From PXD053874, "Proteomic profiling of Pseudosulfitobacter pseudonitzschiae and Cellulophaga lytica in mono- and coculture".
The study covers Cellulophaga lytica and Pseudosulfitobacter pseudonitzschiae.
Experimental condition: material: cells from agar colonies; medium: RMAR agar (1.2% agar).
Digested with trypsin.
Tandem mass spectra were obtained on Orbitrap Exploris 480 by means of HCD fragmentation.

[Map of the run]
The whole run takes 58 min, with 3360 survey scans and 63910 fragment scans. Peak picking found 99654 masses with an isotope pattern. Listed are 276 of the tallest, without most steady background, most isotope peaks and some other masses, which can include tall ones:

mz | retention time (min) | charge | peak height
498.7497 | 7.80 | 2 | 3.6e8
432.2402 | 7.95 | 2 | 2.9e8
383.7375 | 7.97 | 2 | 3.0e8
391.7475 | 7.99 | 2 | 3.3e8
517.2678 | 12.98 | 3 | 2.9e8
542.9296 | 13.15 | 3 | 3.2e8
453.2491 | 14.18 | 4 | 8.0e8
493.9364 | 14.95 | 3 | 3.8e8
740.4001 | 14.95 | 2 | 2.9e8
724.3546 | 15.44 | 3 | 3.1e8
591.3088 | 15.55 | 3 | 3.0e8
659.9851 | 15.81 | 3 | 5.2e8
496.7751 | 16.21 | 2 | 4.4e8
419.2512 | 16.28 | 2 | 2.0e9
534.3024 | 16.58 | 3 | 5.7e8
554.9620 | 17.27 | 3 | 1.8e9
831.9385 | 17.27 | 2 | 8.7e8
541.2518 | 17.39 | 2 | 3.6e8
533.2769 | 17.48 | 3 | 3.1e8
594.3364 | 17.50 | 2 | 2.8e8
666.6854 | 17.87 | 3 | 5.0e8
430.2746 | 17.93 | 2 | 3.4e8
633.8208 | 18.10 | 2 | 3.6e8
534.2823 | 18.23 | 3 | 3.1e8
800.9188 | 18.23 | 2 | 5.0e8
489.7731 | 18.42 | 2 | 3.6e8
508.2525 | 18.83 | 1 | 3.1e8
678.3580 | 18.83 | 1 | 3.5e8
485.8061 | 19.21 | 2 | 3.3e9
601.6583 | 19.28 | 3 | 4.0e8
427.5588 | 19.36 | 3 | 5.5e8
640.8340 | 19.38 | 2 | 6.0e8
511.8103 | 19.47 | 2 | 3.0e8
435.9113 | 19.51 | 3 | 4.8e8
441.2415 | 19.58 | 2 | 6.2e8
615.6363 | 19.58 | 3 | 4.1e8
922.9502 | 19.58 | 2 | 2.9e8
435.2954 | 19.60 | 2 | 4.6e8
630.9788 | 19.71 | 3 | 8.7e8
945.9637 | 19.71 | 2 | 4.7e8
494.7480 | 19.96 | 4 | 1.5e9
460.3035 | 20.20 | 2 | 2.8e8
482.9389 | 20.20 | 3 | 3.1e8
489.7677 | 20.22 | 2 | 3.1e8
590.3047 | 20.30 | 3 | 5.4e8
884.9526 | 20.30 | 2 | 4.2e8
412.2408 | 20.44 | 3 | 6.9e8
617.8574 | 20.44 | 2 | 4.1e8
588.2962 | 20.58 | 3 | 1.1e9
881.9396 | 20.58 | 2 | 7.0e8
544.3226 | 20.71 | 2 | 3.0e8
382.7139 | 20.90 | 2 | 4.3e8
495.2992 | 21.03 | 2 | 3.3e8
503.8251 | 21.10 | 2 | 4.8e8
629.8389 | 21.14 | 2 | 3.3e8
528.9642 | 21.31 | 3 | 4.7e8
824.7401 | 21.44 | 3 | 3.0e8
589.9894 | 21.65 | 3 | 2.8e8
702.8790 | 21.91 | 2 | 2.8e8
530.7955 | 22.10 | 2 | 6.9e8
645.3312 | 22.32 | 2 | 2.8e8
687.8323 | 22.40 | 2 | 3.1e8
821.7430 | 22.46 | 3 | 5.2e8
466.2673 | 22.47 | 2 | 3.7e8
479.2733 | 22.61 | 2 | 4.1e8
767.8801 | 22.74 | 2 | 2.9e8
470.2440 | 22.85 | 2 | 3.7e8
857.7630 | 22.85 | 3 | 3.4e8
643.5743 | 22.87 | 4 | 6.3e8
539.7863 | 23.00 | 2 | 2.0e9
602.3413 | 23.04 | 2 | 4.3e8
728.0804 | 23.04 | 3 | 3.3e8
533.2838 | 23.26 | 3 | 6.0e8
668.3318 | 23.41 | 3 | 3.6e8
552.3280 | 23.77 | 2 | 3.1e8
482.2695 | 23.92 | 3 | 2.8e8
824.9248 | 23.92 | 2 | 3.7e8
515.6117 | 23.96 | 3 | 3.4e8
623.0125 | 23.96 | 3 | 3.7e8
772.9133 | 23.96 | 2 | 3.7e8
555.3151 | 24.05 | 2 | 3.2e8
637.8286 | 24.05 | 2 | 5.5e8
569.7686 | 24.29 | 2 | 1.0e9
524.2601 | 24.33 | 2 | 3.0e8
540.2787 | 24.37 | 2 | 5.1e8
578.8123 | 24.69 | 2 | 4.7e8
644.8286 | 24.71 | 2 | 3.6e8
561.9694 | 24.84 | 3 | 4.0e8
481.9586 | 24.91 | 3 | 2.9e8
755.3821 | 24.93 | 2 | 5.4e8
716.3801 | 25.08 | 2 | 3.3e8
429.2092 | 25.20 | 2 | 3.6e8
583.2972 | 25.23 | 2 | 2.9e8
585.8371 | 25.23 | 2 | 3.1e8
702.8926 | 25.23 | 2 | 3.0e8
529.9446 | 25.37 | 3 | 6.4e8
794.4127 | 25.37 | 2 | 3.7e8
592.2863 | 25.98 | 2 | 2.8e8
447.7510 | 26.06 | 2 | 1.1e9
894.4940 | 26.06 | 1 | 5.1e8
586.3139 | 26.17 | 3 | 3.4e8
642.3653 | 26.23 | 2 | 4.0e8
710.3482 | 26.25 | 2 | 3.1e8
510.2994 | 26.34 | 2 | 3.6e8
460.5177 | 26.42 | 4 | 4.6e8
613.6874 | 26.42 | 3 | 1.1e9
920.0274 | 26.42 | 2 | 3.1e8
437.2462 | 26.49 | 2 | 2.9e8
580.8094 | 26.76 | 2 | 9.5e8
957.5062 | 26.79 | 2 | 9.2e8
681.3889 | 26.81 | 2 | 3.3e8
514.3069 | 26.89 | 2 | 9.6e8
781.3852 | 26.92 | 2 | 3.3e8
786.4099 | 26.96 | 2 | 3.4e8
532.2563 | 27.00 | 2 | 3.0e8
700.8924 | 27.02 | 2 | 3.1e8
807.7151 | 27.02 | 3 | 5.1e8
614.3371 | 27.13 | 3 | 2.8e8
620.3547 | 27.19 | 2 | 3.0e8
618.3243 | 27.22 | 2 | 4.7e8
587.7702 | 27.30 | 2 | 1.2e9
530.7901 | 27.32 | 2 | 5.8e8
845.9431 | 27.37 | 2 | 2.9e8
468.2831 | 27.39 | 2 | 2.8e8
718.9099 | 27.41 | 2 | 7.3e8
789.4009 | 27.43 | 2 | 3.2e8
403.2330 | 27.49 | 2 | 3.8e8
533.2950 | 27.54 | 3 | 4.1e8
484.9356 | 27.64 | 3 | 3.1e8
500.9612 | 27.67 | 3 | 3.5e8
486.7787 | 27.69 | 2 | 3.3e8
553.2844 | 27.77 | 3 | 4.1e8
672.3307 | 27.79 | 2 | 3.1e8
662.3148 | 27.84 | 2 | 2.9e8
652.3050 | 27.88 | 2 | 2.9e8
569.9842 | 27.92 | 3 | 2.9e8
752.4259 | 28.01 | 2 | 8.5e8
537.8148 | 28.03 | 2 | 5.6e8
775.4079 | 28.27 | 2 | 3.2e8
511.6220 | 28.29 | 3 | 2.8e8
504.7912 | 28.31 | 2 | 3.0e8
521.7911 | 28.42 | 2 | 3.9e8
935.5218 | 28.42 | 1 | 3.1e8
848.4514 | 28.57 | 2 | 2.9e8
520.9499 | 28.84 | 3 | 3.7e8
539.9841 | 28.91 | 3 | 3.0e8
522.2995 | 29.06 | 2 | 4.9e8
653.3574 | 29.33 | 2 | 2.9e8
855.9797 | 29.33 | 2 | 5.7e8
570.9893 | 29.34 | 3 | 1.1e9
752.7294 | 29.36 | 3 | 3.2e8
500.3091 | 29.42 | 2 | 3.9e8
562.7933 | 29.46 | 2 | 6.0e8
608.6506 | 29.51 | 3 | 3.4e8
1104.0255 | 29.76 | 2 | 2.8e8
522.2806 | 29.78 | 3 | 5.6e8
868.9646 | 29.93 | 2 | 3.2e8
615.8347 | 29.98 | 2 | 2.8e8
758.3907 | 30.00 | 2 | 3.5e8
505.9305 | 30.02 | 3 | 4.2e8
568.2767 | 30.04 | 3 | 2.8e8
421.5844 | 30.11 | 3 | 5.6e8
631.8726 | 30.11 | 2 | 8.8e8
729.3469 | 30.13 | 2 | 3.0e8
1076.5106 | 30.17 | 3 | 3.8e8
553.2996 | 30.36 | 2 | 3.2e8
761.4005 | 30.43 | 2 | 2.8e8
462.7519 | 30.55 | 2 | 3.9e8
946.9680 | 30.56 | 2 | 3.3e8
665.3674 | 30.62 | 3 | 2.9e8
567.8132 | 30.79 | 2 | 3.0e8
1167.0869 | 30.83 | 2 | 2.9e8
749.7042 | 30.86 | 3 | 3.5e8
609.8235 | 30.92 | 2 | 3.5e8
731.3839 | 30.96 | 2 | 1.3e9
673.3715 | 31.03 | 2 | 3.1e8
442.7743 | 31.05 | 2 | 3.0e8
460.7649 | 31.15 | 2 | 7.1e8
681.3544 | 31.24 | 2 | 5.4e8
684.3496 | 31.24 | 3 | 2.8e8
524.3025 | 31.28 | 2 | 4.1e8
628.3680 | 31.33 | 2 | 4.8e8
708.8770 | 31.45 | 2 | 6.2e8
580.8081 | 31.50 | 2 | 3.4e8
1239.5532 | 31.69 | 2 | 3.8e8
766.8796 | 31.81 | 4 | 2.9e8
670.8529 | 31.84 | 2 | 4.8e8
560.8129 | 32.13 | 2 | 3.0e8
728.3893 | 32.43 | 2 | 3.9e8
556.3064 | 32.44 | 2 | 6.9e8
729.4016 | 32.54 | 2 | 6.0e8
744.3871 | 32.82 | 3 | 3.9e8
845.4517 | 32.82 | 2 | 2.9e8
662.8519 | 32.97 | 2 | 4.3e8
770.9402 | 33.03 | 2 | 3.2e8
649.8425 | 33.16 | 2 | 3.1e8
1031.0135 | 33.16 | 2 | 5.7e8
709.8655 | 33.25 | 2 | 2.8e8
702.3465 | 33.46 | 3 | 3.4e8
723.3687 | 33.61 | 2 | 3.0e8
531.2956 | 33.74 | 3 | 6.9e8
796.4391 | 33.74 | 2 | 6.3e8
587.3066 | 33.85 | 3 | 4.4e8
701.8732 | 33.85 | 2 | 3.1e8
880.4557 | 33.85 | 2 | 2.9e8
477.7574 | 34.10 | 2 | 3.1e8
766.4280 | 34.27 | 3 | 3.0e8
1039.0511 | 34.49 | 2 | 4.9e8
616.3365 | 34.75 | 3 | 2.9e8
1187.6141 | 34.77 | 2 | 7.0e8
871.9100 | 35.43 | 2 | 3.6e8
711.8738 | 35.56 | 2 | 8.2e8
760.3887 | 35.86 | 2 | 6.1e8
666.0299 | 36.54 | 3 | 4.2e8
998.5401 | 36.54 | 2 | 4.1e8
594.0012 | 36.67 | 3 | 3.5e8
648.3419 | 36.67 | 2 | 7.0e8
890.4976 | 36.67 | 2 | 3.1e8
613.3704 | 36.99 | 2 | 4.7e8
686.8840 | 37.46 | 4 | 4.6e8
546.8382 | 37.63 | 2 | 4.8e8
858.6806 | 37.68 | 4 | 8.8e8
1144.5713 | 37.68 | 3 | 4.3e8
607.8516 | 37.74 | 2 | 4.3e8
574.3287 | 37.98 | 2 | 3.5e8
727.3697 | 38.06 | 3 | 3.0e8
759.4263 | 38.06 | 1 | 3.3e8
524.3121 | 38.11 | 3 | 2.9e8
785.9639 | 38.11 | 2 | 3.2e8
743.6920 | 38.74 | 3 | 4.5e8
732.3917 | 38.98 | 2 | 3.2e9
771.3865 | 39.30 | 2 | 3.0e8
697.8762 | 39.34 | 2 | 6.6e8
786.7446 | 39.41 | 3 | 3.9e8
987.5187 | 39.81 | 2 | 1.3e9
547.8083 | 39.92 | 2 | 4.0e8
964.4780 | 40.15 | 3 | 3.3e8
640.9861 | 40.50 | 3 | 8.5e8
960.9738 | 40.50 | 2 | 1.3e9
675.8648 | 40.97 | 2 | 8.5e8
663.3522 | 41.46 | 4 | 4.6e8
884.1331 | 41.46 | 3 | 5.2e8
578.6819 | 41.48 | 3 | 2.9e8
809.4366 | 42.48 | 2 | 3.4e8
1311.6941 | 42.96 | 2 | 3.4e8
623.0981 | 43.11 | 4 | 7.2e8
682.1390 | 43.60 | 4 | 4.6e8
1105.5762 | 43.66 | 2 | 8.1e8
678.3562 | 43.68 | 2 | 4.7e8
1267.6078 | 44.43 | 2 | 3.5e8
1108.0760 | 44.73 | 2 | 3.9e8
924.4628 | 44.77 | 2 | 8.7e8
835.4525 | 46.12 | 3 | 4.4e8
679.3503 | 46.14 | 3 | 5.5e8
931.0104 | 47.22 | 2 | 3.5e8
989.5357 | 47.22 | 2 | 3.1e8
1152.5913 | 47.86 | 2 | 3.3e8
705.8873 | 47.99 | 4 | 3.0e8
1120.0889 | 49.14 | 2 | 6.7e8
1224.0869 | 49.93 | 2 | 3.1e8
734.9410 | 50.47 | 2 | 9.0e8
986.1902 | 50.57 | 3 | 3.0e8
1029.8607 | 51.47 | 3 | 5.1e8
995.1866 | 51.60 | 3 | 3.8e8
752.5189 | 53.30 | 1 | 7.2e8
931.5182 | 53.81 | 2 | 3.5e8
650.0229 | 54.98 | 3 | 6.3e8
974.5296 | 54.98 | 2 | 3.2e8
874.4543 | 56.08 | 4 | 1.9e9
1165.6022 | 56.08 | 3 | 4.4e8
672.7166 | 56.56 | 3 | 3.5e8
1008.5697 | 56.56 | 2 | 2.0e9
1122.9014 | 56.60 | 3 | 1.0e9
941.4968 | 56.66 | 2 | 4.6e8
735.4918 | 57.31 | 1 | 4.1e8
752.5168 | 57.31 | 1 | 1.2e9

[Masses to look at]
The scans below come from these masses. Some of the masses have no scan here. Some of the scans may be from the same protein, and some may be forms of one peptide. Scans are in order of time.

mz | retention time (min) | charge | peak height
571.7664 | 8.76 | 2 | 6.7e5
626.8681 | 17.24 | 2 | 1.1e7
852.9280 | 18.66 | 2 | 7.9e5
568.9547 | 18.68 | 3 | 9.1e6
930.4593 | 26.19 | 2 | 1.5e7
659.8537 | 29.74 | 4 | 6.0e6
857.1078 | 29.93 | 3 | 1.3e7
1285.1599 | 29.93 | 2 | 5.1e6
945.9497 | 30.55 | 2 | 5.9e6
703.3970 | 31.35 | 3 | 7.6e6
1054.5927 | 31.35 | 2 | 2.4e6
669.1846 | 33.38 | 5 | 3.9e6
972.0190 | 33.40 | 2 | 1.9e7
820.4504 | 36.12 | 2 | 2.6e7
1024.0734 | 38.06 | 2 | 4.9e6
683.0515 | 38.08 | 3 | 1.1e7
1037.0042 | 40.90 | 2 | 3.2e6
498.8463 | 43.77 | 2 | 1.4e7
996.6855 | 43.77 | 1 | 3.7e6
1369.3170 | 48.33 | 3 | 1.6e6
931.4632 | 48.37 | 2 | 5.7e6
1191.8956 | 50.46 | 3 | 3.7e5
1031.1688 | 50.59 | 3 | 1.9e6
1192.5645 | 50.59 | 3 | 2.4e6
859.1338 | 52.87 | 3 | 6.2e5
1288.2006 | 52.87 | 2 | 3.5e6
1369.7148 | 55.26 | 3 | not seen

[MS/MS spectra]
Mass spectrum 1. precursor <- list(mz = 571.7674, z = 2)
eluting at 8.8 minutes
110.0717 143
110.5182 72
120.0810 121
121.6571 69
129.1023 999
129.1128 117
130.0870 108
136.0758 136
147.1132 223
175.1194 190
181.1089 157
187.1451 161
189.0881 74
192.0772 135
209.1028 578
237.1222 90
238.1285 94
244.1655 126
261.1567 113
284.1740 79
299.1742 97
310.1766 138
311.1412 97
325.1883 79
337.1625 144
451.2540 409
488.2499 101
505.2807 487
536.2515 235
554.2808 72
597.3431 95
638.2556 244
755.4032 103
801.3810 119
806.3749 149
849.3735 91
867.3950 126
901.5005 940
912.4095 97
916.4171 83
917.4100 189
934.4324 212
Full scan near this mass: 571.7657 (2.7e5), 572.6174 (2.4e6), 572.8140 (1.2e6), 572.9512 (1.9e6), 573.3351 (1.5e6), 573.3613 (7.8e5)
Top hit: AHQGEDPNFK (confidence 99%)
Explained peaks:
147.11 y1 +K
505.28 y4 +PNF
806.37 y7 +GED
934.43 y8 +Q
536.25 y9²⁺ +H
209.10 b2 +AH
337.16 b3 +Q
638.26 b6 +GED
129.10 y1-H2O
130.09 y1-NH3
488.25 y4-NH3
916.42 y8-H2O
917.41 y8-NH3
181.11 a2
110.07 H immonium
120.08 F immonium

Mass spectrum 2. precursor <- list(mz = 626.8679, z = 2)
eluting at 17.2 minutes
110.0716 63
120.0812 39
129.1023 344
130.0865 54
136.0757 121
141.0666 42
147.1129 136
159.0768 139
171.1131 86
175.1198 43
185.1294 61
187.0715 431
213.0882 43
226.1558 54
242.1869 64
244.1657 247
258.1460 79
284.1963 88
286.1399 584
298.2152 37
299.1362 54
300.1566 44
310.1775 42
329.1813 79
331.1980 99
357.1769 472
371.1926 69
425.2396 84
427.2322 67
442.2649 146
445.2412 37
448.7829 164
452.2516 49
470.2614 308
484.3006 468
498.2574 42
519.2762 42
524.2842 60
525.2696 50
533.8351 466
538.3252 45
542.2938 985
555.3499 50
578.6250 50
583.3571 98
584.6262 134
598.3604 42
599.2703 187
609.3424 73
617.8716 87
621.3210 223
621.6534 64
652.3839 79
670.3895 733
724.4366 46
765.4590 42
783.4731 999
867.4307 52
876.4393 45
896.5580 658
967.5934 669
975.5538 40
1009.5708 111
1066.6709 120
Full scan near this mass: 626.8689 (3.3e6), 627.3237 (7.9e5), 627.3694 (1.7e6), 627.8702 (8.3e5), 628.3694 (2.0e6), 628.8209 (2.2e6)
Top hit: GEVALLKPNSPK (confidence 99%)
Explained peaks:
147.11 y1 +K
244.17 y2 +P
331.20 y3 +S
445.24 y4 +N
542.29 y5 +P
670.39 y6 +K
783.47 y7 +L
896.56 y8 +L
448.78 y8²⁺
967.59 y9 +A
484.30 y9²⁺
1066.67 y10 +V
533.84 y10²⁺
598.36 y11²⁺ +E
187.07 b2 +GE
286.14 b3 +V
357.18 b4 +A
470.26 b5 +L
1009.57 b10
129.10 y1-H2O
130.09 y1-NH3
226.16 y2-H2O
427.23 y4-H2O
524.28 y5-H2O
525.27 y5-NH3
652.38 y6-H2O
765.46 y7-H2O
452.25 b5-H2O
159.08 a2
258.15 a3
329.18 a4
442.26 a5
171.11 int. VA
185.13 int. AL
242.19 int. LK
284.20 int. VAL
298.22 int. ALL
299.14 int. PNS
300.16 int. EVA

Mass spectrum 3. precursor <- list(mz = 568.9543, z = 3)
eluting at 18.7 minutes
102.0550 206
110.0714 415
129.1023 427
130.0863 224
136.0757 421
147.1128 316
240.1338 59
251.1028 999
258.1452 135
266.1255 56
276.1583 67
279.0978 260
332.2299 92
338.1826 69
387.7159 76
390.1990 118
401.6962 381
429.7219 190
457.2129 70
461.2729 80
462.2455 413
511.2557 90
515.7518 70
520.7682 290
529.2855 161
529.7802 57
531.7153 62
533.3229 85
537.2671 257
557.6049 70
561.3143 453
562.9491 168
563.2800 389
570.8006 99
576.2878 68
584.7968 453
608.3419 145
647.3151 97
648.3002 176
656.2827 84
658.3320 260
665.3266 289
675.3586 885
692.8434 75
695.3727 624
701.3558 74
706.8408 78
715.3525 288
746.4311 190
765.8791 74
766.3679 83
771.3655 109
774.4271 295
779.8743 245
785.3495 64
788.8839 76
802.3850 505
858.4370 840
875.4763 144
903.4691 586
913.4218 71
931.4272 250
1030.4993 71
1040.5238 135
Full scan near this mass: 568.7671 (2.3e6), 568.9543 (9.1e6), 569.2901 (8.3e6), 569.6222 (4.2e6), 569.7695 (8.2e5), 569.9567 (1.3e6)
Top hit: RFTGVNVEHQFNEK (confidence 99%)
Explained peaks:
147.11 y1 +K
276.16 y2 +E
390.20 y3 +N
537.27 y4 +F
665.33 y5 +Q
802.39 y6 +H
401.70 y6²⁺
931.43 y7 +E
1030.50 y8 +V
515.75 y8²⁺
462.25 b4
561.31 b5 +V
675.36 b6 +N
338.18 b6²⁺
774.43 b7 +V
387.72 b7²⁺
903.47 b8 +E
1040.52 b9 +H
520.77 b9²⁺
584.80 b10²⁺ +Q
658.33 b11²⁺ +F
715.35 b12²⁺ +N
779.87 b13²⁺ +E
129.10 y1-H2O
130.09 y1-NH3
258.15 y2-H2O
647.32 y5-H2O
648.30 y5-NH3
913.42 y7-H2O
457.21 y7-H2O²⁺
766.37 y13-NH3²⁺
576.29 b10-NH3²⁺
706.84 b12-NH3²⁺
771.37 b13-NH3²⁺
533.32 a5
746.43 a7
875.48 a8
562.95 parent-H2O³⁺
563.28 parent-NH3³⁺
266.13 int. HQ
102.06 E immonium
110.07 H immonium

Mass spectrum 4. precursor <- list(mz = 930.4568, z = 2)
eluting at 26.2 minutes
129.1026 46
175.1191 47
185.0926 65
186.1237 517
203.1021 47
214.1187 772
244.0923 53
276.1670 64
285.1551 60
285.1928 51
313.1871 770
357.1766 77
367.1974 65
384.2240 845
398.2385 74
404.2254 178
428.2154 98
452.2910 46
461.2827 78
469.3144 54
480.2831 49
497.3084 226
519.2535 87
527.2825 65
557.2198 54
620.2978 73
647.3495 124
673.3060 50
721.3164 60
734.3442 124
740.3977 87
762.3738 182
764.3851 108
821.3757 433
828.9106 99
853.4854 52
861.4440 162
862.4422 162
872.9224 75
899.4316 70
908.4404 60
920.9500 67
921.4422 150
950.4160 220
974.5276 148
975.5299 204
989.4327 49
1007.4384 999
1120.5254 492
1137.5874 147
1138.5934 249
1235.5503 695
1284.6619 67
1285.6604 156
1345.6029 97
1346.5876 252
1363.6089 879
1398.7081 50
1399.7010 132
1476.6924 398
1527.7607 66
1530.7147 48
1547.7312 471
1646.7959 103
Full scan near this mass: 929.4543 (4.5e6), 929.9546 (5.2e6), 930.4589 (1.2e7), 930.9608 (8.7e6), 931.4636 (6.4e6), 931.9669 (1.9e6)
Top hit: NVVAIQDLGESNTDQTR (confidence 99%)
Explained peaks:
175.12 y1 +R
276.17 y2 +T
404.23 y3 +Q
519.25 y4 +D
620.30 y5 +T
734.34 y6 +N
821.38 y7 +S
950.42 y8 +E
1007.44 y9 +G
1120.53 y10 +L
1235.55 y11 +D
1363.61 y12 +Q
1476.69 y13 +I
1547.73 y14 +A
1646.80 y15 +V
214.12 b2 +NV
313.19 b3 +V
384.22 b4 +A
497.31 b5 +I
740.40 b7 +QD
853.49 b8 +L
989.43 y9-H2O
1345.60 y12-H2O
1346.59 y12-NH3
673.31 y12-H2O²⁺
1530.71 y14-NH3
367.20 b4-NH3
480.28 b5-NH3
186.12 a2
285.19 a3
469.31 a5
244.09 int. QD
357.18 int. IQD
428.22 int. AIQD

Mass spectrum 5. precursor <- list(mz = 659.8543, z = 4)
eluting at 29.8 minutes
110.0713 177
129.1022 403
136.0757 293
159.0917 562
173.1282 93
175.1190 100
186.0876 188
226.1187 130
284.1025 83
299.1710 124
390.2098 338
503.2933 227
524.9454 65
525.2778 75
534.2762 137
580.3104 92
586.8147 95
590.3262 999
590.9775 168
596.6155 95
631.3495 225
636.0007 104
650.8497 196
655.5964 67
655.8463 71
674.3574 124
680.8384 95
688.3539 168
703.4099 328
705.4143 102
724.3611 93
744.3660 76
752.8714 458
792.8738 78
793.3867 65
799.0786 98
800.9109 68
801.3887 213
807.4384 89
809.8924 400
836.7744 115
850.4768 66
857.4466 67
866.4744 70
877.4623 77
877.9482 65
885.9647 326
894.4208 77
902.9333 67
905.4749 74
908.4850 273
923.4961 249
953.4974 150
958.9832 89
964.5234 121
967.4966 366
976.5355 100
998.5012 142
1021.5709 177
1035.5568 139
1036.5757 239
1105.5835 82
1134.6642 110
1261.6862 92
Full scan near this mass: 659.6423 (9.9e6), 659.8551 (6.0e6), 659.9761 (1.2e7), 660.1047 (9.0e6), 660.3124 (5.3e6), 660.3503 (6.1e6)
Top hit: KLDVGKGEYTFHPQLGYISLSQR (confidence 99%)
Explained peaks:
175.12 y1 +R
390.21 y3 +SQ
503.29 y4 +L
590.33 y5 +S
703.41 y6 +I
866.47 y7 +Y
923.50 y8 +G
1036.58 y9 +L
1261.69 y11 +PQ
631.35 y11²⁺
905.47 y15²⁺
998.50 y17²⁺ +GE
799.08 y21³⁺
836.77 y22³⁺ +L
688.35 b12²⁺
800.91 b14²⁺ +PQ
534.28 b14³⁺
857.45 b15²⁺ +L
885.96 b16²⁺ +G
590.98 b16³⁺
967.50 b17²⁺ +Y
958.98 b17-NH3²⁺
655.60 parent-NH3⁴⁺
226.12 int. PQ
299.17 int. QLG
110.07 H immonium
136.08 Y immonium
655.85 parent-NH3⁴⁺ iso1

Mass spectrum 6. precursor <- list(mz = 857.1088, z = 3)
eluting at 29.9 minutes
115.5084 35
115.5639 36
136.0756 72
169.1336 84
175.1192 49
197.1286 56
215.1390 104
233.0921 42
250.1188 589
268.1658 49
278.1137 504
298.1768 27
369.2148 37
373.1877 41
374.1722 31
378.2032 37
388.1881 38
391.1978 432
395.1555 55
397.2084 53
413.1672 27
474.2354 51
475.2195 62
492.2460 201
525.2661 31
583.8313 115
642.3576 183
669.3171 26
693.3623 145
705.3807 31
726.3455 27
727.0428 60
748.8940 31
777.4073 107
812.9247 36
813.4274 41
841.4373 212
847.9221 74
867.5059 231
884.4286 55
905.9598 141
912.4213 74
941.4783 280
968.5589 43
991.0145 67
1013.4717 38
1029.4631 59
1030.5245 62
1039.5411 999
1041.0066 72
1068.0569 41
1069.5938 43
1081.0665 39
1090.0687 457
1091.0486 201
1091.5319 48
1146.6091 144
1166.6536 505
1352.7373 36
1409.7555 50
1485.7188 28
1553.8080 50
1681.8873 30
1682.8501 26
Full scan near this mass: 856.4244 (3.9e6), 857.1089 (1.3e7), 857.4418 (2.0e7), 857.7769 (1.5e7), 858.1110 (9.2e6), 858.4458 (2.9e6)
Top hit: NYITPVAEGAGSGWPTTPKPLQER (confidence 99%)
Explained peaks:
175.12 y1 +R
642.36 y5
867.51 y7 +PK
968.56 y8 +T
1069.59 y9 +T
1166.65 y10 +P
583.83 y10²⁺
1352.74 y11 +W
1409.76 y12 +G
705.38 y12²⁺
748.89 y13²⁺ +S
1553.81 y14 +G
777.41 y14²⁺
812.92 y15²⁺ +A
841.44 y16²⁺ +G
905.96 y17²⁺ +E
941.48 y18²⁺ +A
991.01 y19²⁺ +V
1039.54 y20²⁺ +P
1090.07 y21²⁺ +T
727.04 y21³⁺
1146.61 y22²⁺ +I
278.11 b2 +NY
391.20 b3 +I
492.25 b4 +T
1030.52 y20-H2O²⁺
1081.07 y21-H2O²⁺
373.19 b3-H2O
374.17 b3-NH3
474.24 b4-H2O
475.22 b4-NH3
250.12 a2
169.13 int. PV-CO
197.13 int. PV
215.14 int. IT
268.17 int. PVA
298.18 int. TPV
369.21 int. TPVA
378.20 int. YIT
397.21 int. PVAE
525.27 int. PVAEGA
136.08 Y immonium
813.43 y15²⁺ iso1

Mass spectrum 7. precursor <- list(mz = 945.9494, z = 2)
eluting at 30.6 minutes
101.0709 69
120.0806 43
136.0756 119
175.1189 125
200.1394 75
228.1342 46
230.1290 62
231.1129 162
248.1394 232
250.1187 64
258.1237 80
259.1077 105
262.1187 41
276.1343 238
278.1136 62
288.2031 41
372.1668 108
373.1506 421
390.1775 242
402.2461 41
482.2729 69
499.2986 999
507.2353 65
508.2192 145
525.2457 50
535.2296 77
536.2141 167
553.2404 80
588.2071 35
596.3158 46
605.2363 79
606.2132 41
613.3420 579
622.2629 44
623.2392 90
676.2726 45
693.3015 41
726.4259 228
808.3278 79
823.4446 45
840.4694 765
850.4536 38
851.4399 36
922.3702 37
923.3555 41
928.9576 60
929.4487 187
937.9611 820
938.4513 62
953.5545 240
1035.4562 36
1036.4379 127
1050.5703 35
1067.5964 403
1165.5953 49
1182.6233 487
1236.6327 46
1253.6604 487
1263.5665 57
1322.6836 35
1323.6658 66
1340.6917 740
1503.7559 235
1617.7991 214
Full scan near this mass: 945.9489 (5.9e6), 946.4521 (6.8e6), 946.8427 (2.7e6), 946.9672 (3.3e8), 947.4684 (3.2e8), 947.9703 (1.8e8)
Top hit: NIYNTGAYQLSQEDFK (confidence 45%)
Explained peaks:
228.13 b2 +NI
200.14 a2
101.07 Q immonium
120.08 F immonium
136.08 Y immonium

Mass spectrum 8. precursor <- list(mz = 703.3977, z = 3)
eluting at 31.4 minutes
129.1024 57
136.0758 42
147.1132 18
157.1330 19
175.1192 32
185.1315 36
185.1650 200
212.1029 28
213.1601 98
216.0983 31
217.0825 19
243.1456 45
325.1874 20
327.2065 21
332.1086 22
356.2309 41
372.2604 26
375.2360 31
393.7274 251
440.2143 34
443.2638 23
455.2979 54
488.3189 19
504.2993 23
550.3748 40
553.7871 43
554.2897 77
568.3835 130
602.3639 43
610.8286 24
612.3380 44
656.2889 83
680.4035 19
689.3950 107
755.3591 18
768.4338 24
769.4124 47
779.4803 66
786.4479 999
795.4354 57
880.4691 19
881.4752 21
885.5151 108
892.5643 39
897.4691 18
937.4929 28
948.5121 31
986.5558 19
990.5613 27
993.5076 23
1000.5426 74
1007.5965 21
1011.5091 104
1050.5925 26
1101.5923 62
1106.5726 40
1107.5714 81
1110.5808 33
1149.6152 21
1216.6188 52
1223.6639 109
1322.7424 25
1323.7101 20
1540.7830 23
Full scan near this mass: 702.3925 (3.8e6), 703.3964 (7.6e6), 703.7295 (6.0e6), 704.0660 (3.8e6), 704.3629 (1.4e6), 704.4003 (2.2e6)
Top hit: LVNKLPNIDTDVPSNLSIR (confidence 99%)
Explained peaks:
175.12 y1 +R
375.24 y3 +SI
488.32 y4 +L
602.36 y5 +N
689.40 y6 +S
786.45 y7 +P
393.73 y7²⁺
885.52 y8 +V
443.26 y8²⁺
1000.54 y9 +D
1101.59 y10 +T
1216.62 y11 +D
948.51 y17²⁺
213.16 b2 +LV
327.21 b3 +N
455.30 b4 +K
568.38 b5 +L
779.48 b7 +PN
892.56 b8 +I
1007.60 b9 +D
504.30 b9²⁺
1223.66 b11 +TD
612.34 b11²⁺
1322.74 b12 +V
768.43 y7-H2O
550.37 b5-H2O
990.56 b9-NH3
185.17 a2
212.10 int. PN
217.08 int. DT
243.15 int. NK
325.19 int. LPN
332.11 int. DTD
356.23 int. NKL
440.21 int. PNID
656.29 int. PNIDTD

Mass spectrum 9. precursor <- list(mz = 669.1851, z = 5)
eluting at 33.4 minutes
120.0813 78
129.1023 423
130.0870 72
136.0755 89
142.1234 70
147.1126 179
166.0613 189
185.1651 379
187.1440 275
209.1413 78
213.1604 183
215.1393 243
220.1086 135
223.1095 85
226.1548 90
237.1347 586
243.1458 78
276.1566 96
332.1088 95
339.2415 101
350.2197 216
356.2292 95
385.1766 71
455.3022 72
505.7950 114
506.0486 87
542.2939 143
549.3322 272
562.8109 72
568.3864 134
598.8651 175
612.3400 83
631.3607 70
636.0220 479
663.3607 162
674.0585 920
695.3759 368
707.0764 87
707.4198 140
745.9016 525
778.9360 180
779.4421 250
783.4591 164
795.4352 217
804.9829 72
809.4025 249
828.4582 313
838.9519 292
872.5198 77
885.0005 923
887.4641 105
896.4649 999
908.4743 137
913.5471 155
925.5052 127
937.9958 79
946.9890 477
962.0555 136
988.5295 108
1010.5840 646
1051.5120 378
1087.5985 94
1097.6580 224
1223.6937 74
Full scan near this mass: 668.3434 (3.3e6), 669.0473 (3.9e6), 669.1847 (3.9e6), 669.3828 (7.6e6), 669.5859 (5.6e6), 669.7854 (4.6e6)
Relative to scan 8, the neutral mass is about 1233.72 Da heavier. Recurring here: scan 8's b2, b4, b5 and b11²⁺. Shifted by that mass, divided by the ion's charge: scan 8's y7²⁺ to 1010.58 (y19²⁺ here).
Top hit: LVNKLPNIDTDVPSNLSIRGEVALLKPNSPK (confidence 90%)
Explained peaks:
147.11 y1 +K
542.29 y5
783.46 y7 +LK
356.23 y10³⁺ +VAL
804.98 y15²⁺
962.06 y18²⁺ +SNL
1010.58 y19²⁺ +P
674.06 y19³⁺
707.08 y20³⁺ +V
925.51 y26³⁺
213.16 b2 +LV
455.30 b4 +NK
568.39 b5 +L
612.34 b11²⁺
129.10 y1-H2O
130.09 y1-NH3
226.15 y2-H2O
185.17 a2
332.11 int. DTD
339.24 int. KLP

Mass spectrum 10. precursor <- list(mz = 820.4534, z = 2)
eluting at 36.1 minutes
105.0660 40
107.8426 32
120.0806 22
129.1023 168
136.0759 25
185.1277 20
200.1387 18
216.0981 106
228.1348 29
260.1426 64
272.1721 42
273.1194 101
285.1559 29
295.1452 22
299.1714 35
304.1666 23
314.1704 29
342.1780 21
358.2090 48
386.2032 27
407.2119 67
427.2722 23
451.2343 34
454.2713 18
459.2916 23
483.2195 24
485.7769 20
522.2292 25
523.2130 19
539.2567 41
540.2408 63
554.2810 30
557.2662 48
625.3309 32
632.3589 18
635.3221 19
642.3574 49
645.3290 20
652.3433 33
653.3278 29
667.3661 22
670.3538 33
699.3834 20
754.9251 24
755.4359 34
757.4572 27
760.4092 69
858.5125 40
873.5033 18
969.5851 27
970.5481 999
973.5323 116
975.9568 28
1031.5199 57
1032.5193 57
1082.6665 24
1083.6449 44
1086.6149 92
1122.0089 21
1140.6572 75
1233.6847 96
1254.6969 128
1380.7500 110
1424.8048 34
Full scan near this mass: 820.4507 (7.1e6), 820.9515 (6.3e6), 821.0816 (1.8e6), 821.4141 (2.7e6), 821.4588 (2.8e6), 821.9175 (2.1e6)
Top hit: SQGINGIPIGAFNVPR (confidence 99%)
Explained peaks:
272.17 y2 +PR
632.36 y5 +FNV
760.41 y7 +GA
873.50 y8 +I
970.55 y9 +P
485.78 y9²⁺
1140.66 y11 +GI
1254.70 y12 +N
1424.80 y14 +GI
216.10 b2 +SQ
273.12 b3 +G
386.20 b4 +I
557.27 b6 +NG
670.35 b7 +I
483.22 b5-NH3
539.26 b6-H2O
540.24 b6-NH3
652.34 b7-H2O
653.33 b7-NH3
358.21 a4
642.36 a7
200.14 int. IN-CO
228.13 int. IN
285.16 int. GIN
299.17 int. QGI
342.18 int. GING
120.08 F immonium

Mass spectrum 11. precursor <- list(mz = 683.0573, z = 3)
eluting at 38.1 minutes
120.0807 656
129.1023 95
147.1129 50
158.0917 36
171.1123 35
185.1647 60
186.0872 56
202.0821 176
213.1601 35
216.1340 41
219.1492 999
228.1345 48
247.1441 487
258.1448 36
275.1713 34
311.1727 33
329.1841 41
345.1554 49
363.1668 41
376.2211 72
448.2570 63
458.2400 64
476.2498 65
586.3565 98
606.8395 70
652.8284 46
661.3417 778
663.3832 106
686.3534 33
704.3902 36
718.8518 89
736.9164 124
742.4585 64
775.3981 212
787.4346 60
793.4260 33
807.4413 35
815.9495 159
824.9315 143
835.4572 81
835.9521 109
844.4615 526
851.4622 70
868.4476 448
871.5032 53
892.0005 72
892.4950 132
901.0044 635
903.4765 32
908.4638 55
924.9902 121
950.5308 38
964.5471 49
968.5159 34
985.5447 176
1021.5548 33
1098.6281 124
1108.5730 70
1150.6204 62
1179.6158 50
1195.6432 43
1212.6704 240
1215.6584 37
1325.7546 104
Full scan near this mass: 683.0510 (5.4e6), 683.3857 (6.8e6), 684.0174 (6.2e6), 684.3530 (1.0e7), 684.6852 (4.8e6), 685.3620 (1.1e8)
Top hit: FVLGGTFLNLNERPLTQK (confidence 90%)
Explained peaks:
147.11 y1 +K
275.17 y2 +Q
376.22 y3 +T
586.36 y5 +PL
742.46 y6 +R
871.50 y7 +E
985.54 y8 +N
1098.63 y9 +L
1212.67 y10 +N
606.84 y10²⁺
1325.75 y11 +L
663.38 y11²⁺
736.92 y12²⁺ +F
787.43 y13²⁺ +T
815.95 y14²⁺ +G
844.46 y15²⁺ +G
901.00 y16²⁺ +L
950.53 y17²⁺ +V
247.14 b2 +FV
129.10 y1-H2O
258.14 y2-NH3
968.52 y8-NH3
1195.64 y10-NH3
807.44 y14-NH3²⁺
835.95 y15-NH3²⁺
892.00 y16-H2O²⁺
892.50 y16-NH3²⁺
219.15 a2
171.11 int. LG
185.16 int. VL-CO
213.16 int. VL
228.13 int. LN
329.18 int. LGGT
363.17 int. GGTF
476.25 int. TFLN
120.08 F immonium

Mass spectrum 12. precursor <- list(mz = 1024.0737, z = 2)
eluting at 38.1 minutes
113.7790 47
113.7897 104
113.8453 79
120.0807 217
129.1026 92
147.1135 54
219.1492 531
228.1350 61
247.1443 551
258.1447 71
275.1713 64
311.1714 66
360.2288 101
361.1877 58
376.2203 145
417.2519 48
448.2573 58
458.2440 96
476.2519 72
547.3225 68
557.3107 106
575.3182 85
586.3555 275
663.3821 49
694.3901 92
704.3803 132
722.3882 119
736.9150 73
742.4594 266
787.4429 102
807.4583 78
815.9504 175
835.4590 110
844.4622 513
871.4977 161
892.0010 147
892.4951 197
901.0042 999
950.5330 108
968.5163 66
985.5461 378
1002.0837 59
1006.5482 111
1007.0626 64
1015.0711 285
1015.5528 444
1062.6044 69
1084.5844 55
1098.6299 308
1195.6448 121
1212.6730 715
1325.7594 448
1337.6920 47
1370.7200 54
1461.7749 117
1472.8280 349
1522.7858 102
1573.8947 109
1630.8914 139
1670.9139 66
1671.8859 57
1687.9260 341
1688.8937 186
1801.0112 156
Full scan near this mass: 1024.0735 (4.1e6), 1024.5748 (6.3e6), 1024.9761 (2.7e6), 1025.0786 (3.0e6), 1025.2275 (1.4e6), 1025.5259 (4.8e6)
Same neutral mass as scan 11, in a different charge state and at about the same time. The peaks in common include scan 11's y11, y11²⁺, y12²⁺, y13²⁺, y14²⁺, y15²⁺, y16²⁺ and y17²⁺.
Top hit: FVLGGTFLNLNERPLTQK (confidence 99%)
Explained peaks:
147.11 y1 +K
275.17 y2 +Q
376.22 y3 +T
586.36 y5 +PL
742.46 y6 +R
871.50 y7 +E
985.55 y8 +N
1098.63 y9 +L
1212.67 y10 +N
1325.76 y11 +L
663.38 y11²⁺
1472.83 y12 +F
736.92 y12²⁺
1573.89 y13 +T
787.44 y13²⁺
1630.89 y14 +G
815.95 y14²⁺
1687.93 y15 +G
844.46 y15²⁺
1801.01 y16 +L
901.00 y16²⁺
950.53 y17²⁺ +V
247.14 b2 +FV
360.23 b3 +L
417.25 b4 +G
575.32 b6 +GT
722.39 b7 +F
1062.60 b10 +LNL
1461.77 b13 +NER
129.10 y1-H2O
258.14 y2-NH3
968.52 y8-NH3
1195.64 y10-NH3
892.00 y16-H2O²⁺
892.50 y16-NH3²⁺
557.31 b6-H2O
704.38 b7-H2O
219.15 a2
547.32 a6
694.39 a7
1015.07 parent-H2O²⁺
1015.55 parent-NH3²⁺
228.14 int. LN
476.25 int. TFLN
120.08 F immonium

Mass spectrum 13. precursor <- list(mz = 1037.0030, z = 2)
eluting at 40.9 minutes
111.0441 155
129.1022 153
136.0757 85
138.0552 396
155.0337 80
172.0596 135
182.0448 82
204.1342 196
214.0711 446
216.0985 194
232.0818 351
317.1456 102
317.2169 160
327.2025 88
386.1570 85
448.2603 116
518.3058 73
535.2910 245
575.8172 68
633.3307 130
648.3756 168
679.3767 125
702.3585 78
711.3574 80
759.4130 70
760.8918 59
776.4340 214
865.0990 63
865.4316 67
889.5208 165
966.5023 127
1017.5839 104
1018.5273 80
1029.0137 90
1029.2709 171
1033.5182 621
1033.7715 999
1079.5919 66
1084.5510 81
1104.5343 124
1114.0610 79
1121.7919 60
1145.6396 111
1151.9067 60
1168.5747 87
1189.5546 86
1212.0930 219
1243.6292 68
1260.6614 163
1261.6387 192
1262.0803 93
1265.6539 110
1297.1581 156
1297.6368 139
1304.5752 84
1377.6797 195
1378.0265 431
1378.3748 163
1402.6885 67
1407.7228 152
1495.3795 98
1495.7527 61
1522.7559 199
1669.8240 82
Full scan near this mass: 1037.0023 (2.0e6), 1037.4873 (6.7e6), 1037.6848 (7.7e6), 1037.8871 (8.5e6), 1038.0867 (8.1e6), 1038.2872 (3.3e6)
Top hit: TNTSFDFDQQIQLSMLGK (confidence 99%)
Explained peaks:
204.13 y2 +GK
317.22 y3 +L
448.26 y4 +M
535.29 y5 +S
648.38 y6 +L
776.43 y7 +Q
889.52 y8 +I
1017.58 y9 +Q
1145.64 y10 +Q
1260.66 y11 +D
1407.72 y12 +F
1522.76 y13 +D
1669.82 y14 +F
216.10 b2 +TN
317.15 b3 +T
129.10 y1-H2O
759.41 y7-NH3
1243.63 y11-NH3

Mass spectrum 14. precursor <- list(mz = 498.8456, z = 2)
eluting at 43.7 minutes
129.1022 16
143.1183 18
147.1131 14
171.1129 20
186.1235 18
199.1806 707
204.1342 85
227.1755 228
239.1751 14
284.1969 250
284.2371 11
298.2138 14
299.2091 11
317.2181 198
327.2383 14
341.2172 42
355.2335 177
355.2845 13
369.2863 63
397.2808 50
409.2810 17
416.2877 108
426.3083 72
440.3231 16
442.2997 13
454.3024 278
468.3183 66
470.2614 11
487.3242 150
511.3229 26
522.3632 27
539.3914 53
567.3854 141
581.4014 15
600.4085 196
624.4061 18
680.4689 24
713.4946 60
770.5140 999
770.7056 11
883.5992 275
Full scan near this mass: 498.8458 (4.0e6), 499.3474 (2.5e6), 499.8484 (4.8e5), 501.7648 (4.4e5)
Top hit: ILGLLAVIGK (confidence 99%)
Explained peaks:
147.11 y1 +K
204.13 y2 +G
317.22 y3 +I
416.29 y4 +V
487.32 y5 +A
600.41 y6 +L
713.49 y7 +L
770.51 y8 +G
883.60 y9 +L
442.30 y9²⁺
227.18 b2 +IL
284.20 b3 +G
397.28 b4 +L
581.40 b6 +LA
680.47 b7 +V
129.10 y1-H2O
186.12 y2-H2O
299.21 y3-H2O
199.18 a2
369.29 a4
143.12 int. LG-CO
171.11 int. LG
298.21 int. LLA
341.22 int. AVIG
355.23 int. GLLA

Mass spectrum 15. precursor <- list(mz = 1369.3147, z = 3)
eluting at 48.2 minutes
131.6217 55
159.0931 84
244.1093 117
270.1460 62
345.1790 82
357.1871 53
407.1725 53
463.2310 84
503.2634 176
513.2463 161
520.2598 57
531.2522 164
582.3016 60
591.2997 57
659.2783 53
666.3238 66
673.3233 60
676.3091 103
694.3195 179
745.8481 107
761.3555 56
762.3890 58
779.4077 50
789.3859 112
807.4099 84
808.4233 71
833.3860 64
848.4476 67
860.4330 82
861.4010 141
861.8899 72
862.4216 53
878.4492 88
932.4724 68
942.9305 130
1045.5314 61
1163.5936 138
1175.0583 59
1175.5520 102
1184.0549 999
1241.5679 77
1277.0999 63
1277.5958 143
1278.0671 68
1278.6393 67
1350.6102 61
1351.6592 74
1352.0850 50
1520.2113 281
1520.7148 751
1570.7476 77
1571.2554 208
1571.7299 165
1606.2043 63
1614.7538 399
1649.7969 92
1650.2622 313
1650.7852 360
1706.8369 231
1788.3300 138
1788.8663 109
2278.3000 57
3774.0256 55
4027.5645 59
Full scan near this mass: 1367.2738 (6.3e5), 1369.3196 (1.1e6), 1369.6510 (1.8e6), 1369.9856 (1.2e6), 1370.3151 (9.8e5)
Top hit: SSLGWYLASTPLEFADPSGQLYGSSPDDTENLRNGFGR picked at isotope +1 (confidence 90%)
Explained peaks:
582.30 y10²⁺
1278.64 y11 +D
745.85 y13²⁺ +PD
861.40 y16²⁺ +GSS
942.93 y17²⁺ +Y
1184.05 y22²⁺
1241.57 y23²⁺ +D
1277.10 y24²⁺ +A
1350.61 y25²⁺ +F
1520.21 y28²⁺ +PLE
1570.75 y29²⁺ +T
1649.80 y31²⁺ +AS
345.18 b4
531.25 b5 +W
694.32 b6 +Y
807.41 b7 +L
878.45 b8 +A
1163.59 b11 +STP
1045.53 y9-NH3
1175.06 y22-H2O²⁺
1175.55 y22-NH3²⁺
270.15 b3-H2O
513.25 b5-H2O
676.31 b6-H2O
789.39 b7-H2O
860.43 b8-H2O
503.26 a5
666.32 a6
779.41 a7
244.11 int. GW
407.17 int. GWY
520.26 int. LGWY
673.32 int. PLEFAD
159.09 W immonium
1277.60 y24²⁺ iso1
1520.71 y28²⁺ iso1
1571.26 y29²⁺ iso1

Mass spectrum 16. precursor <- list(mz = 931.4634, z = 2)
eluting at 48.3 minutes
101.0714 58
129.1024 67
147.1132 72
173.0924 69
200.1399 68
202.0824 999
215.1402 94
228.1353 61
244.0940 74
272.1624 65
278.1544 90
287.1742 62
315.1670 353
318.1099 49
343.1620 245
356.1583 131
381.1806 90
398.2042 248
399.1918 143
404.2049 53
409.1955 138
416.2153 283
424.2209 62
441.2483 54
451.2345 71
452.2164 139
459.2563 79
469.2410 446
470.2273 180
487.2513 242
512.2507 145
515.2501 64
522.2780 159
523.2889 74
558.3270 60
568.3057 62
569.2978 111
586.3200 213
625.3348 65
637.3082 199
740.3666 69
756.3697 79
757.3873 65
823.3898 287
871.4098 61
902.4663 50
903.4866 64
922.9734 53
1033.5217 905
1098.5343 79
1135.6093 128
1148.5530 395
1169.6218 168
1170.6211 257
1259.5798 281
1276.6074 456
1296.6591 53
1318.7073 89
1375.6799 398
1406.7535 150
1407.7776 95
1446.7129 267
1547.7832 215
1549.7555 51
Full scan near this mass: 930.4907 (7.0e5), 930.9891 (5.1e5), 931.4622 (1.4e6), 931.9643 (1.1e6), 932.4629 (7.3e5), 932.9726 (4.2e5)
Top hit: SNITAVQDPIWDLMMK (confidence 99%)
Explained peaks:
147.11 y1 +K
278.15 y2 +M
409.20 y3 +M
522.28 y4 +L
637.31 y5 +D
823.39 y6 +W
1033.52 y8 +PI
1148.55 y9 +D
1276.61 y10 +Q
1375.68 y11 +V
1446.71 y12 +A
1547.78 y13 +T
202.08 b2 +SN
315.17 b3 +I
416.22 b4 +T
487.25 b5 +A
586.32 b6 +V
129.10 y1-H2O
1259.58 y10-NH3
398.20 b4-H2O
399.19 b4-NH3
469.24 b5-H2O
470.23 b5-NH3
568.31 b6-H2O
569.30 b6-NH3
287.17 a3
459.26 a5
558.33 a6
173.09 int. TA
200.14 int. NI-CO
215.14 int. IT
228.14 int. NI
244.09 int. QD
272.16 int. TAV
343.16 int. VQD
512.25 int. DPIW
625.33 int. PIWDL
101.07 Q immonium

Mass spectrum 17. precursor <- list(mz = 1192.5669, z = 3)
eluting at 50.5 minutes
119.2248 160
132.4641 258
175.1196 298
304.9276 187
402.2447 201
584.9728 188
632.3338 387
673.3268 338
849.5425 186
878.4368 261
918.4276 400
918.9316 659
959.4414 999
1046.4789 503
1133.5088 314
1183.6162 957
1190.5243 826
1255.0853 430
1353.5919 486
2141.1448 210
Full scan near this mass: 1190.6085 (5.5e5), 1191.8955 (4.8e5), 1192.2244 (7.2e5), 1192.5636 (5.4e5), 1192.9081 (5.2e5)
Top hit: SSLGWYLASTPLEFADPSGQLYGSSPDDTENLR picked at isotope +2 (confidence 90%)
Explained peaks:
175.12 y1 +R
402.24 y3 +NL
632.33 y5 +TE
959.44 y8 +PDD
1046.48 y9 +S
1133.51 y10 +S
1190.52 y11 +G
1353.59 y12 +Y
918.43 y17²⁺
878.44 b8
918.93 y17²⁺ iso1

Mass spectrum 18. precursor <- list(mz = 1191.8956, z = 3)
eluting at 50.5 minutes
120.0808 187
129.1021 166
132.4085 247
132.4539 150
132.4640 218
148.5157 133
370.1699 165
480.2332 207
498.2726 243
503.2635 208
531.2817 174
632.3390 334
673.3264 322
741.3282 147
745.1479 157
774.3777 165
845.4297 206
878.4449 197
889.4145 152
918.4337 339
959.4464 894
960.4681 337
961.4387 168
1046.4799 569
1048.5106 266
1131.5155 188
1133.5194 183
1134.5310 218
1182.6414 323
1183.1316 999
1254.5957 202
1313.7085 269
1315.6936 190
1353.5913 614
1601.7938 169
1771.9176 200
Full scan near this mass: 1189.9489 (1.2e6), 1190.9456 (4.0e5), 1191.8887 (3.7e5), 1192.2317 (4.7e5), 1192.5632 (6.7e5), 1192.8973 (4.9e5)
Top hit: SSLGWYLASTPLEFADPSGQLYGSSPDDTENLR (confidence 90%)
Explained peaks:
531.28 y4
632.34 y5 +T
959.45 y8 +PDD
480.23 y8²⁺
1046.48 y9 +S
1133.52 y10 +S
1353.59 y12 +YG
918.43 y17²⁺
1254.60 y23²⁺
878.44 b8
1048.51 b10-H2O
673.33 int. PLEFAD
120.08 F immonium
1134.53 y10 iso1

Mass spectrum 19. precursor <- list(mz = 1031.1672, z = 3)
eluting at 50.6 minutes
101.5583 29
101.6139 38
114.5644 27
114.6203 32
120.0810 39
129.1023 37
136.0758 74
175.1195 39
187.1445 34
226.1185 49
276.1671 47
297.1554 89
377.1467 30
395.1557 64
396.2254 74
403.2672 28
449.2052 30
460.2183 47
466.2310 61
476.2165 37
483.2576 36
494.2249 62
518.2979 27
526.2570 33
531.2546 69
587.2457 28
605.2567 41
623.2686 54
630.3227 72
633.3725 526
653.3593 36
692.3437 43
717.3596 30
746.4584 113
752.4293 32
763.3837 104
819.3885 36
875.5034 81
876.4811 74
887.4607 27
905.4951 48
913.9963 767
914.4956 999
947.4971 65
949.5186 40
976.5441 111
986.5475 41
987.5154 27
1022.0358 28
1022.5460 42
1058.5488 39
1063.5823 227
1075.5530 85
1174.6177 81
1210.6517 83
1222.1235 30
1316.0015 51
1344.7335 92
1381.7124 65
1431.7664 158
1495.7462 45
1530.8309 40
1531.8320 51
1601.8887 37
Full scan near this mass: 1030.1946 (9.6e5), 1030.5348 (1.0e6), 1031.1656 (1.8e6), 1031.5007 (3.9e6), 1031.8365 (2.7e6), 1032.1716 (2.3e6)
Top hit: SSYGVEPVNNTMFGLNGNFSTEIPFLTR (confidence 99%)
Explained peaks:
175.12 y1 +R
276.17 y2 +T
633.37 y5 +PFL
746.46 y6 +I
875.50 y7 +E
976.54 y8 +T
1063.58 y9 +S
1210.65 y10 +F
1381.71 y12 +GN
1495.75 y13 +N
395.16 b4
494.22 b5 +V
623.27 b6 +E
819.39 b8 +PV
377.15 b4-H2O
476.22 b5-H2O
605.26 b6-H2O
466.23 a5
449.21 int. YGVE
120.08 F immonium
136.08 Y immonium

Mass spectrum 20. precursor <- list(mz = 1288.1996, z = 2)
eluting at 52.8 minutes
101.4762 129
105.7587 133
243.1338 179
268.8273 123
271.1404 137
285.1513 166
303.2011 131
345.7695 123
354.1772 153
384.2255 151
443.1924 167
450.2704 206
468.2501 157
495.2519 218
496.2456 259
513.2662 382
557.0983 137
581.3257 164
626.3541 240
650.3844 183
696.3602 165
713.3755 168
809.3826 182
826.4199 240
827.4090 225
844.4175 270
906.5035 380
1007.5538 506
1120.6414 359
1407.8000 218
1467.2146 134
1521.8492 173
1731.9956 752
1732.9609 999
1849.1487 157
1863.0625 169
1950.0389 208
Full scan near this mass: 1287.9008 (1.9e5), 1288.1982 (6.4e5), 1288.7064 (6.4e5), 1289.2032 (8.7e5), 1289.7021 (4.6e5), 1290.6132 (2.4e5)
Top hit: IEVGNISMPLNSSLITGAQSLFGVK (confidence 99%)
Explained peaks:
303.20 y3 +GVK
450.27 y4 +F
650.38 y6 +SL
906.50 y9 +GAQ
1007.55 y10 +T
1120.64 y11 +I
1407.80 y14 +SSL
1521.85 y15 +N
1732.00 y17 +PL
1950.04 y19 +SM
243.13 b2 +IE
513.27 b5 +VGN
626.35 b6 +I
713.38 b7 +S
844.42 b8 +M
495.25 b5-H2O
496.25 b5-NH3
696.36 b7-NH3
826.42 b8-H2O
827.41 b8-NH3
271.14 int. VGN
384.23 int. VGNI

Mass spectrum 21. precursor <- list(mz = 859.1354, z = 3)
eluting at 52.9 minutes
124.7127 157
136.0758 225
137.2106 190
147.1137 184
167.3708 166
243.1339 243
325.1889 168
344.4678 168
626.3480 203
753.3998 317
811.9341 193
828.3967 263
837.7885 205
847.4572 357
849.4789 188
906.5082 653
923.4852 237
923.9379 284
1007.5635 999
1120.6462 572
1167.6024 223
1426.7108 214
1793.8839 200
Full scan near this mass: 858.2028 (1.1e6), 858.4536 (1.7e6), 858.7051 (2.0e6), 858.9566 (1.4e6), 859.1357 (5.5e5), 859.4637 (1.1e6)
The same neutral mass as scan 20, in a different charge state and at about the same time. Shared peaks include scan 20's b2, b6, y9, y10 and y11.
Top hit: IEVGNISMPLNSSLITGAQSLFGVK (confidence 90%)
Explained peaks:
147.11 y1 +K
849.48 y8
906.51 y9 +G
1007.56 y10 +T
1120.65 y11 +I
243.13 b2 +IE
626.35 b6
923.49 y18-NH3²⁺
325.19 int. PLN

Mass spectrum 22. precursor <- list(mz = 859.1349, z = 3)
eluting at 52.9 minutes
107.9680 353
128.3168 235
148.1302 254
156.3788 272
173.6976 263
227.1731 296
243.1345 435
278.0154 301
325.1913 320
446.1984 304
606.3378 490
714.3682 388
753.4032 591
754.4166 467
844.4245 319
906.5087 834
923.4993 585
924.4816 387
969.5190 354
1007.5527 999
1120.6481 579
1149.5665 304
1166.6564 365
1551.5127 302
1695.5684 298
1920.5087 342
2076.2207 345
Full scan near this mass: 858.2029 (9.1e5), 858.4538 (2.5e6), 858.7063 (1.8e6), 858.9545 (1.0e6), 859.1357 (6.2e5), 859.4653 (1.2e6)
Same precursor as scan 21 and at about the same time. The peaks in common include scan 21's b2, y9, y10 and y11.
Top hit: IEVGNISMPLNSSLITGAQSLFGVK (confidence 60%)
Explained peaks:
906.51 y9
1007.55 y10 +T
1120.65 y11 +I
243.13 b2 +IE
844.42 b8
923.50 y18-NH3²⁺

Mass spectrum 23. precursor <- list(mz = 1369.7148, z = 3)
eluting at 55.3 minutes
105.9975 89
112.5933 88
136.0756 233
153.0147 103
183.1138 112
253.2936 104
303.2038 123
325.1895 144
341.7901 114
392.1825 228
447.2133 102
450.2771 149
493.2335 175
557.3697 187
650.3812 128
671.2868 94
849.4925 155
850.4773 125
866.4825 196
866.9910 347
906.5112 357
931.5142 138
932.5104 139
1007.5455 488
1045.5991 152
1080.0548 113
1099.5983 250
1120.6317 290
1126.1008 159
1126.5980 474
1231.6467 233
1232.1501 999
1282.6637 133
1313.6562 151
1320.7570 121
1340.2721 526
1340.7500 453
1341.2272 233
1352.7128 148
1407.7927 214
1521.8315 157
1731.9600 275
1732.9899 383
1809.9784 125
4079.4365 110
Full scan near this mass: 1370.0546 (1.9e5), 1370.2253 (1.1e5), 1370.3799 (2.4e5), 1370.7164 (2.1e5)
Relative to scan 20, this peptide measures about 1531.74 Da heavier. The peaks in common include scan 20's y4, y6, y9, y10, y11, y14, y15 and y17.
Top hit: LDYTPTEDDIIQKIEVGNISMPLNSSLITGAQSLFGVK (confidence 90%)
Explained peaks:
303.20 y3 +GVK
450.28 y4 +F
650.38 y6 +SL
849.49 y8 +AQ
906.51 y9 +G
1007.55 y10 +T
1120.63 y11 +I
1320.76 y13 +SL
1407.79 y14 +S
1521.83 y15 +N
1731.96 y17 +PL
866.48 y17²⁺
1231.65 y24²⁺
392.18 b3 +LDY
493.23 b4 +T
325.19 int. PLN
671.29 int. PTEDDI
136.08 Y immonium
866.99 y17²⁺ iso1

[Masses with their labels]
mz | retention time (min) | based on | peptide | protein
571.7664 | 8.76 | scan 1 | AHQGEDPNFK | DUF4272 domain-containing protein (F0RDE3)
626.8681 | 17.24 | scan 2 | GEVALLKPNSPK | Gliding motility protein SprA N-terminal domain-containing protein (F0RCK3)
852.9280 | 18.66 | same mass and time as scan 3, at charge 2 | RFTGVNVEHQFNEK | Gliding motility protein SprA N-terminal domain-containing protein (F0RCK3)
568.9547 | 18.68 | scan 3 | RFTGVNVEHQFNEK | Gliding motility protein SprA N-terminal domain-containing protein (F0RCK3)
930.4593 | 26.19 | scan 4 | NVVAIQDLGESNTDQTR | Gliding motility protein SprA N-terminal domain-containing protein (F0RCK3)
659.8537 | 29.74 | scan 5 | KLDVGKGEYTFHPQLGYISLSQR | Gliding motility protein SprA N-terminal domain-containing protein (F0RCK3)
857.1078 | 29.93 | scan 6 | NYITPVAEGAGSGWPTTPKPLQER | Gliding motility protein SprA N-terminal domain-containing protein (F0RCK3)
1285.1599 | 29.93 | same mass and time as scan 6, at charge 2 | NYITPVAEGAGSGWPTTPKPLQER | Gliding motility protein SprA N-terminal domain-containing protein (F0RCK3)
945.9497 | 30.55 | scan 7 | NIYNTGAYQLSQEDFK (only a guess) | Gliding motility protein SprA N-terminal domain-containing protein (F0RCK3), if the peptide is right
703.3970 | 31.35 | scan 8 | LVNKLPNIDTDVPSNLSIR | Gliding motility protein SprA N-terminal domain-containing protein (F0RCK3)
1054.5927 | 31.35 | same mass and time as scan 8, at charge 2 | LVNKLPNIDTDVPSNLSIR | Gliding motility protein SprA N-terminal domain-containing protein (F0RCK3)
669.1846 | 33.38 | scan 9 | LVNKLPNIDTDVPSNLSIRGEVALLKPNSPK | Gliding motility protein SprA N-terminal domain-containing protein (F0RCK3)
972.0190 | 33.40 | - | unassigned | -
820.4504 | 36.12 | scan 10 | SQGINGIPIGAFNVPR | Gliding motility protein SprA N-terminal domain-containing protein (F0RCK3)
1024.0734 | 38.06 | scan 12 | FVLGGTFLNLNERPLTQK | Gliding motility protein SprA N-terminal domain-containing protein (F0RCK3)
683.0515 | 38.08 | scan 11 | FVLGGTFLNLNERPLTQK | Gliding motility protein SprA N-terminal domain-containing protein (F0RCK3)
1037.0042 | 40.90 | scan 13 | TNTSFDFDQQIQLSMLGK | Gliding motility protein SprA N-terminal domain-containing protein (F0RCK3)
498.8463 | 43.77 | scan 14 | ILGLLAVIGK | DUF4272 domain-containing protein (F0RDE3)
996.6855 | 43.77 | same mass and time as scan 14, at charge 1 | ILGLLAVIGK | DUF4272 domain-containing protein (F0RDE3)
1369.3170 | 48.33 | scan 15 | SSLGWYLASTPLEFADPSGQLYGSSPDDTENLRNGFGR picked at isotope +1 | Gliding motility protein SprA N-terminal domain-containing protein (F0RCK3)
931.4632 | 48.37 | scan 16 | SNITAVQDPIWDLMMK | Gliding motility protein SprA N-terminal domain-containing protein (F0RCK3)
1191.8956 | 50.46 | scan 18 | SSLGWYLASTPLEFADPSGQLYGSSPDDTENLR | Gliding motility protein SprA N-terminal domain-containing protein (F0RCK3)
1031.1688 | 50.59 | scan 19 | SSYGVEPVNNTMFGLNGNFSTEIPFLTR | Gliding motility protein SprA N-terminal domain-containing protein (F0RCK3)
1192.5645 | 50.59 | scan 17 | SSLGWYLASTPLEFADPSGQLYGSSPDDTENLR picked at isotope +2 | Gliding motility protein SprA N-terminal domain-containing protein (F0RCK3)
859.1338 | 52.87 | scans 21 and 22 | IEVGNISMPLNSSLITGAQSLFGVK | Gliding motility protein SprA N-terminal domain-containing protein (F0RCK3)
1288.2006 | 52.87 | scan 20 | IEVGNISMPLNSSLITGAQSLFGVK | Gliding motility protein SprA N-terminal domain-containing protein (F0RCK3)
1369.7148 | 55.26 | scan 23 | LDYTPTEDDIIQKIEVGNISMPLNSSLITGAQSLFGVK | Gliding motility protein SprA N-terminal domain-containing protein (F0RCK3)

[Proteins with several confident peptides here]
- Scans 1 and 14: 2 peptides of DUF4272 domain-containing protein (Celly_3068, F0RDE3). These scans cover residues 33-52 of its 199 residues.
- Scans 2, 3, 4, 5, 6, 8, 9, 10, 11, 12, 13, 15, 16, 17, 18, 19, 20, 21 and 23: 16 peptides of Gliding motility protein SprA N-terminal domain-containing protein (Celly_1877, F0RCK3). These scans cover residues 178-195, 220-257, 350-366, 440-462, 517-532, 560-583, 689-704, 761-851 and 877-914 of its 2372 residues. Scans 7 and 22 may belong here too.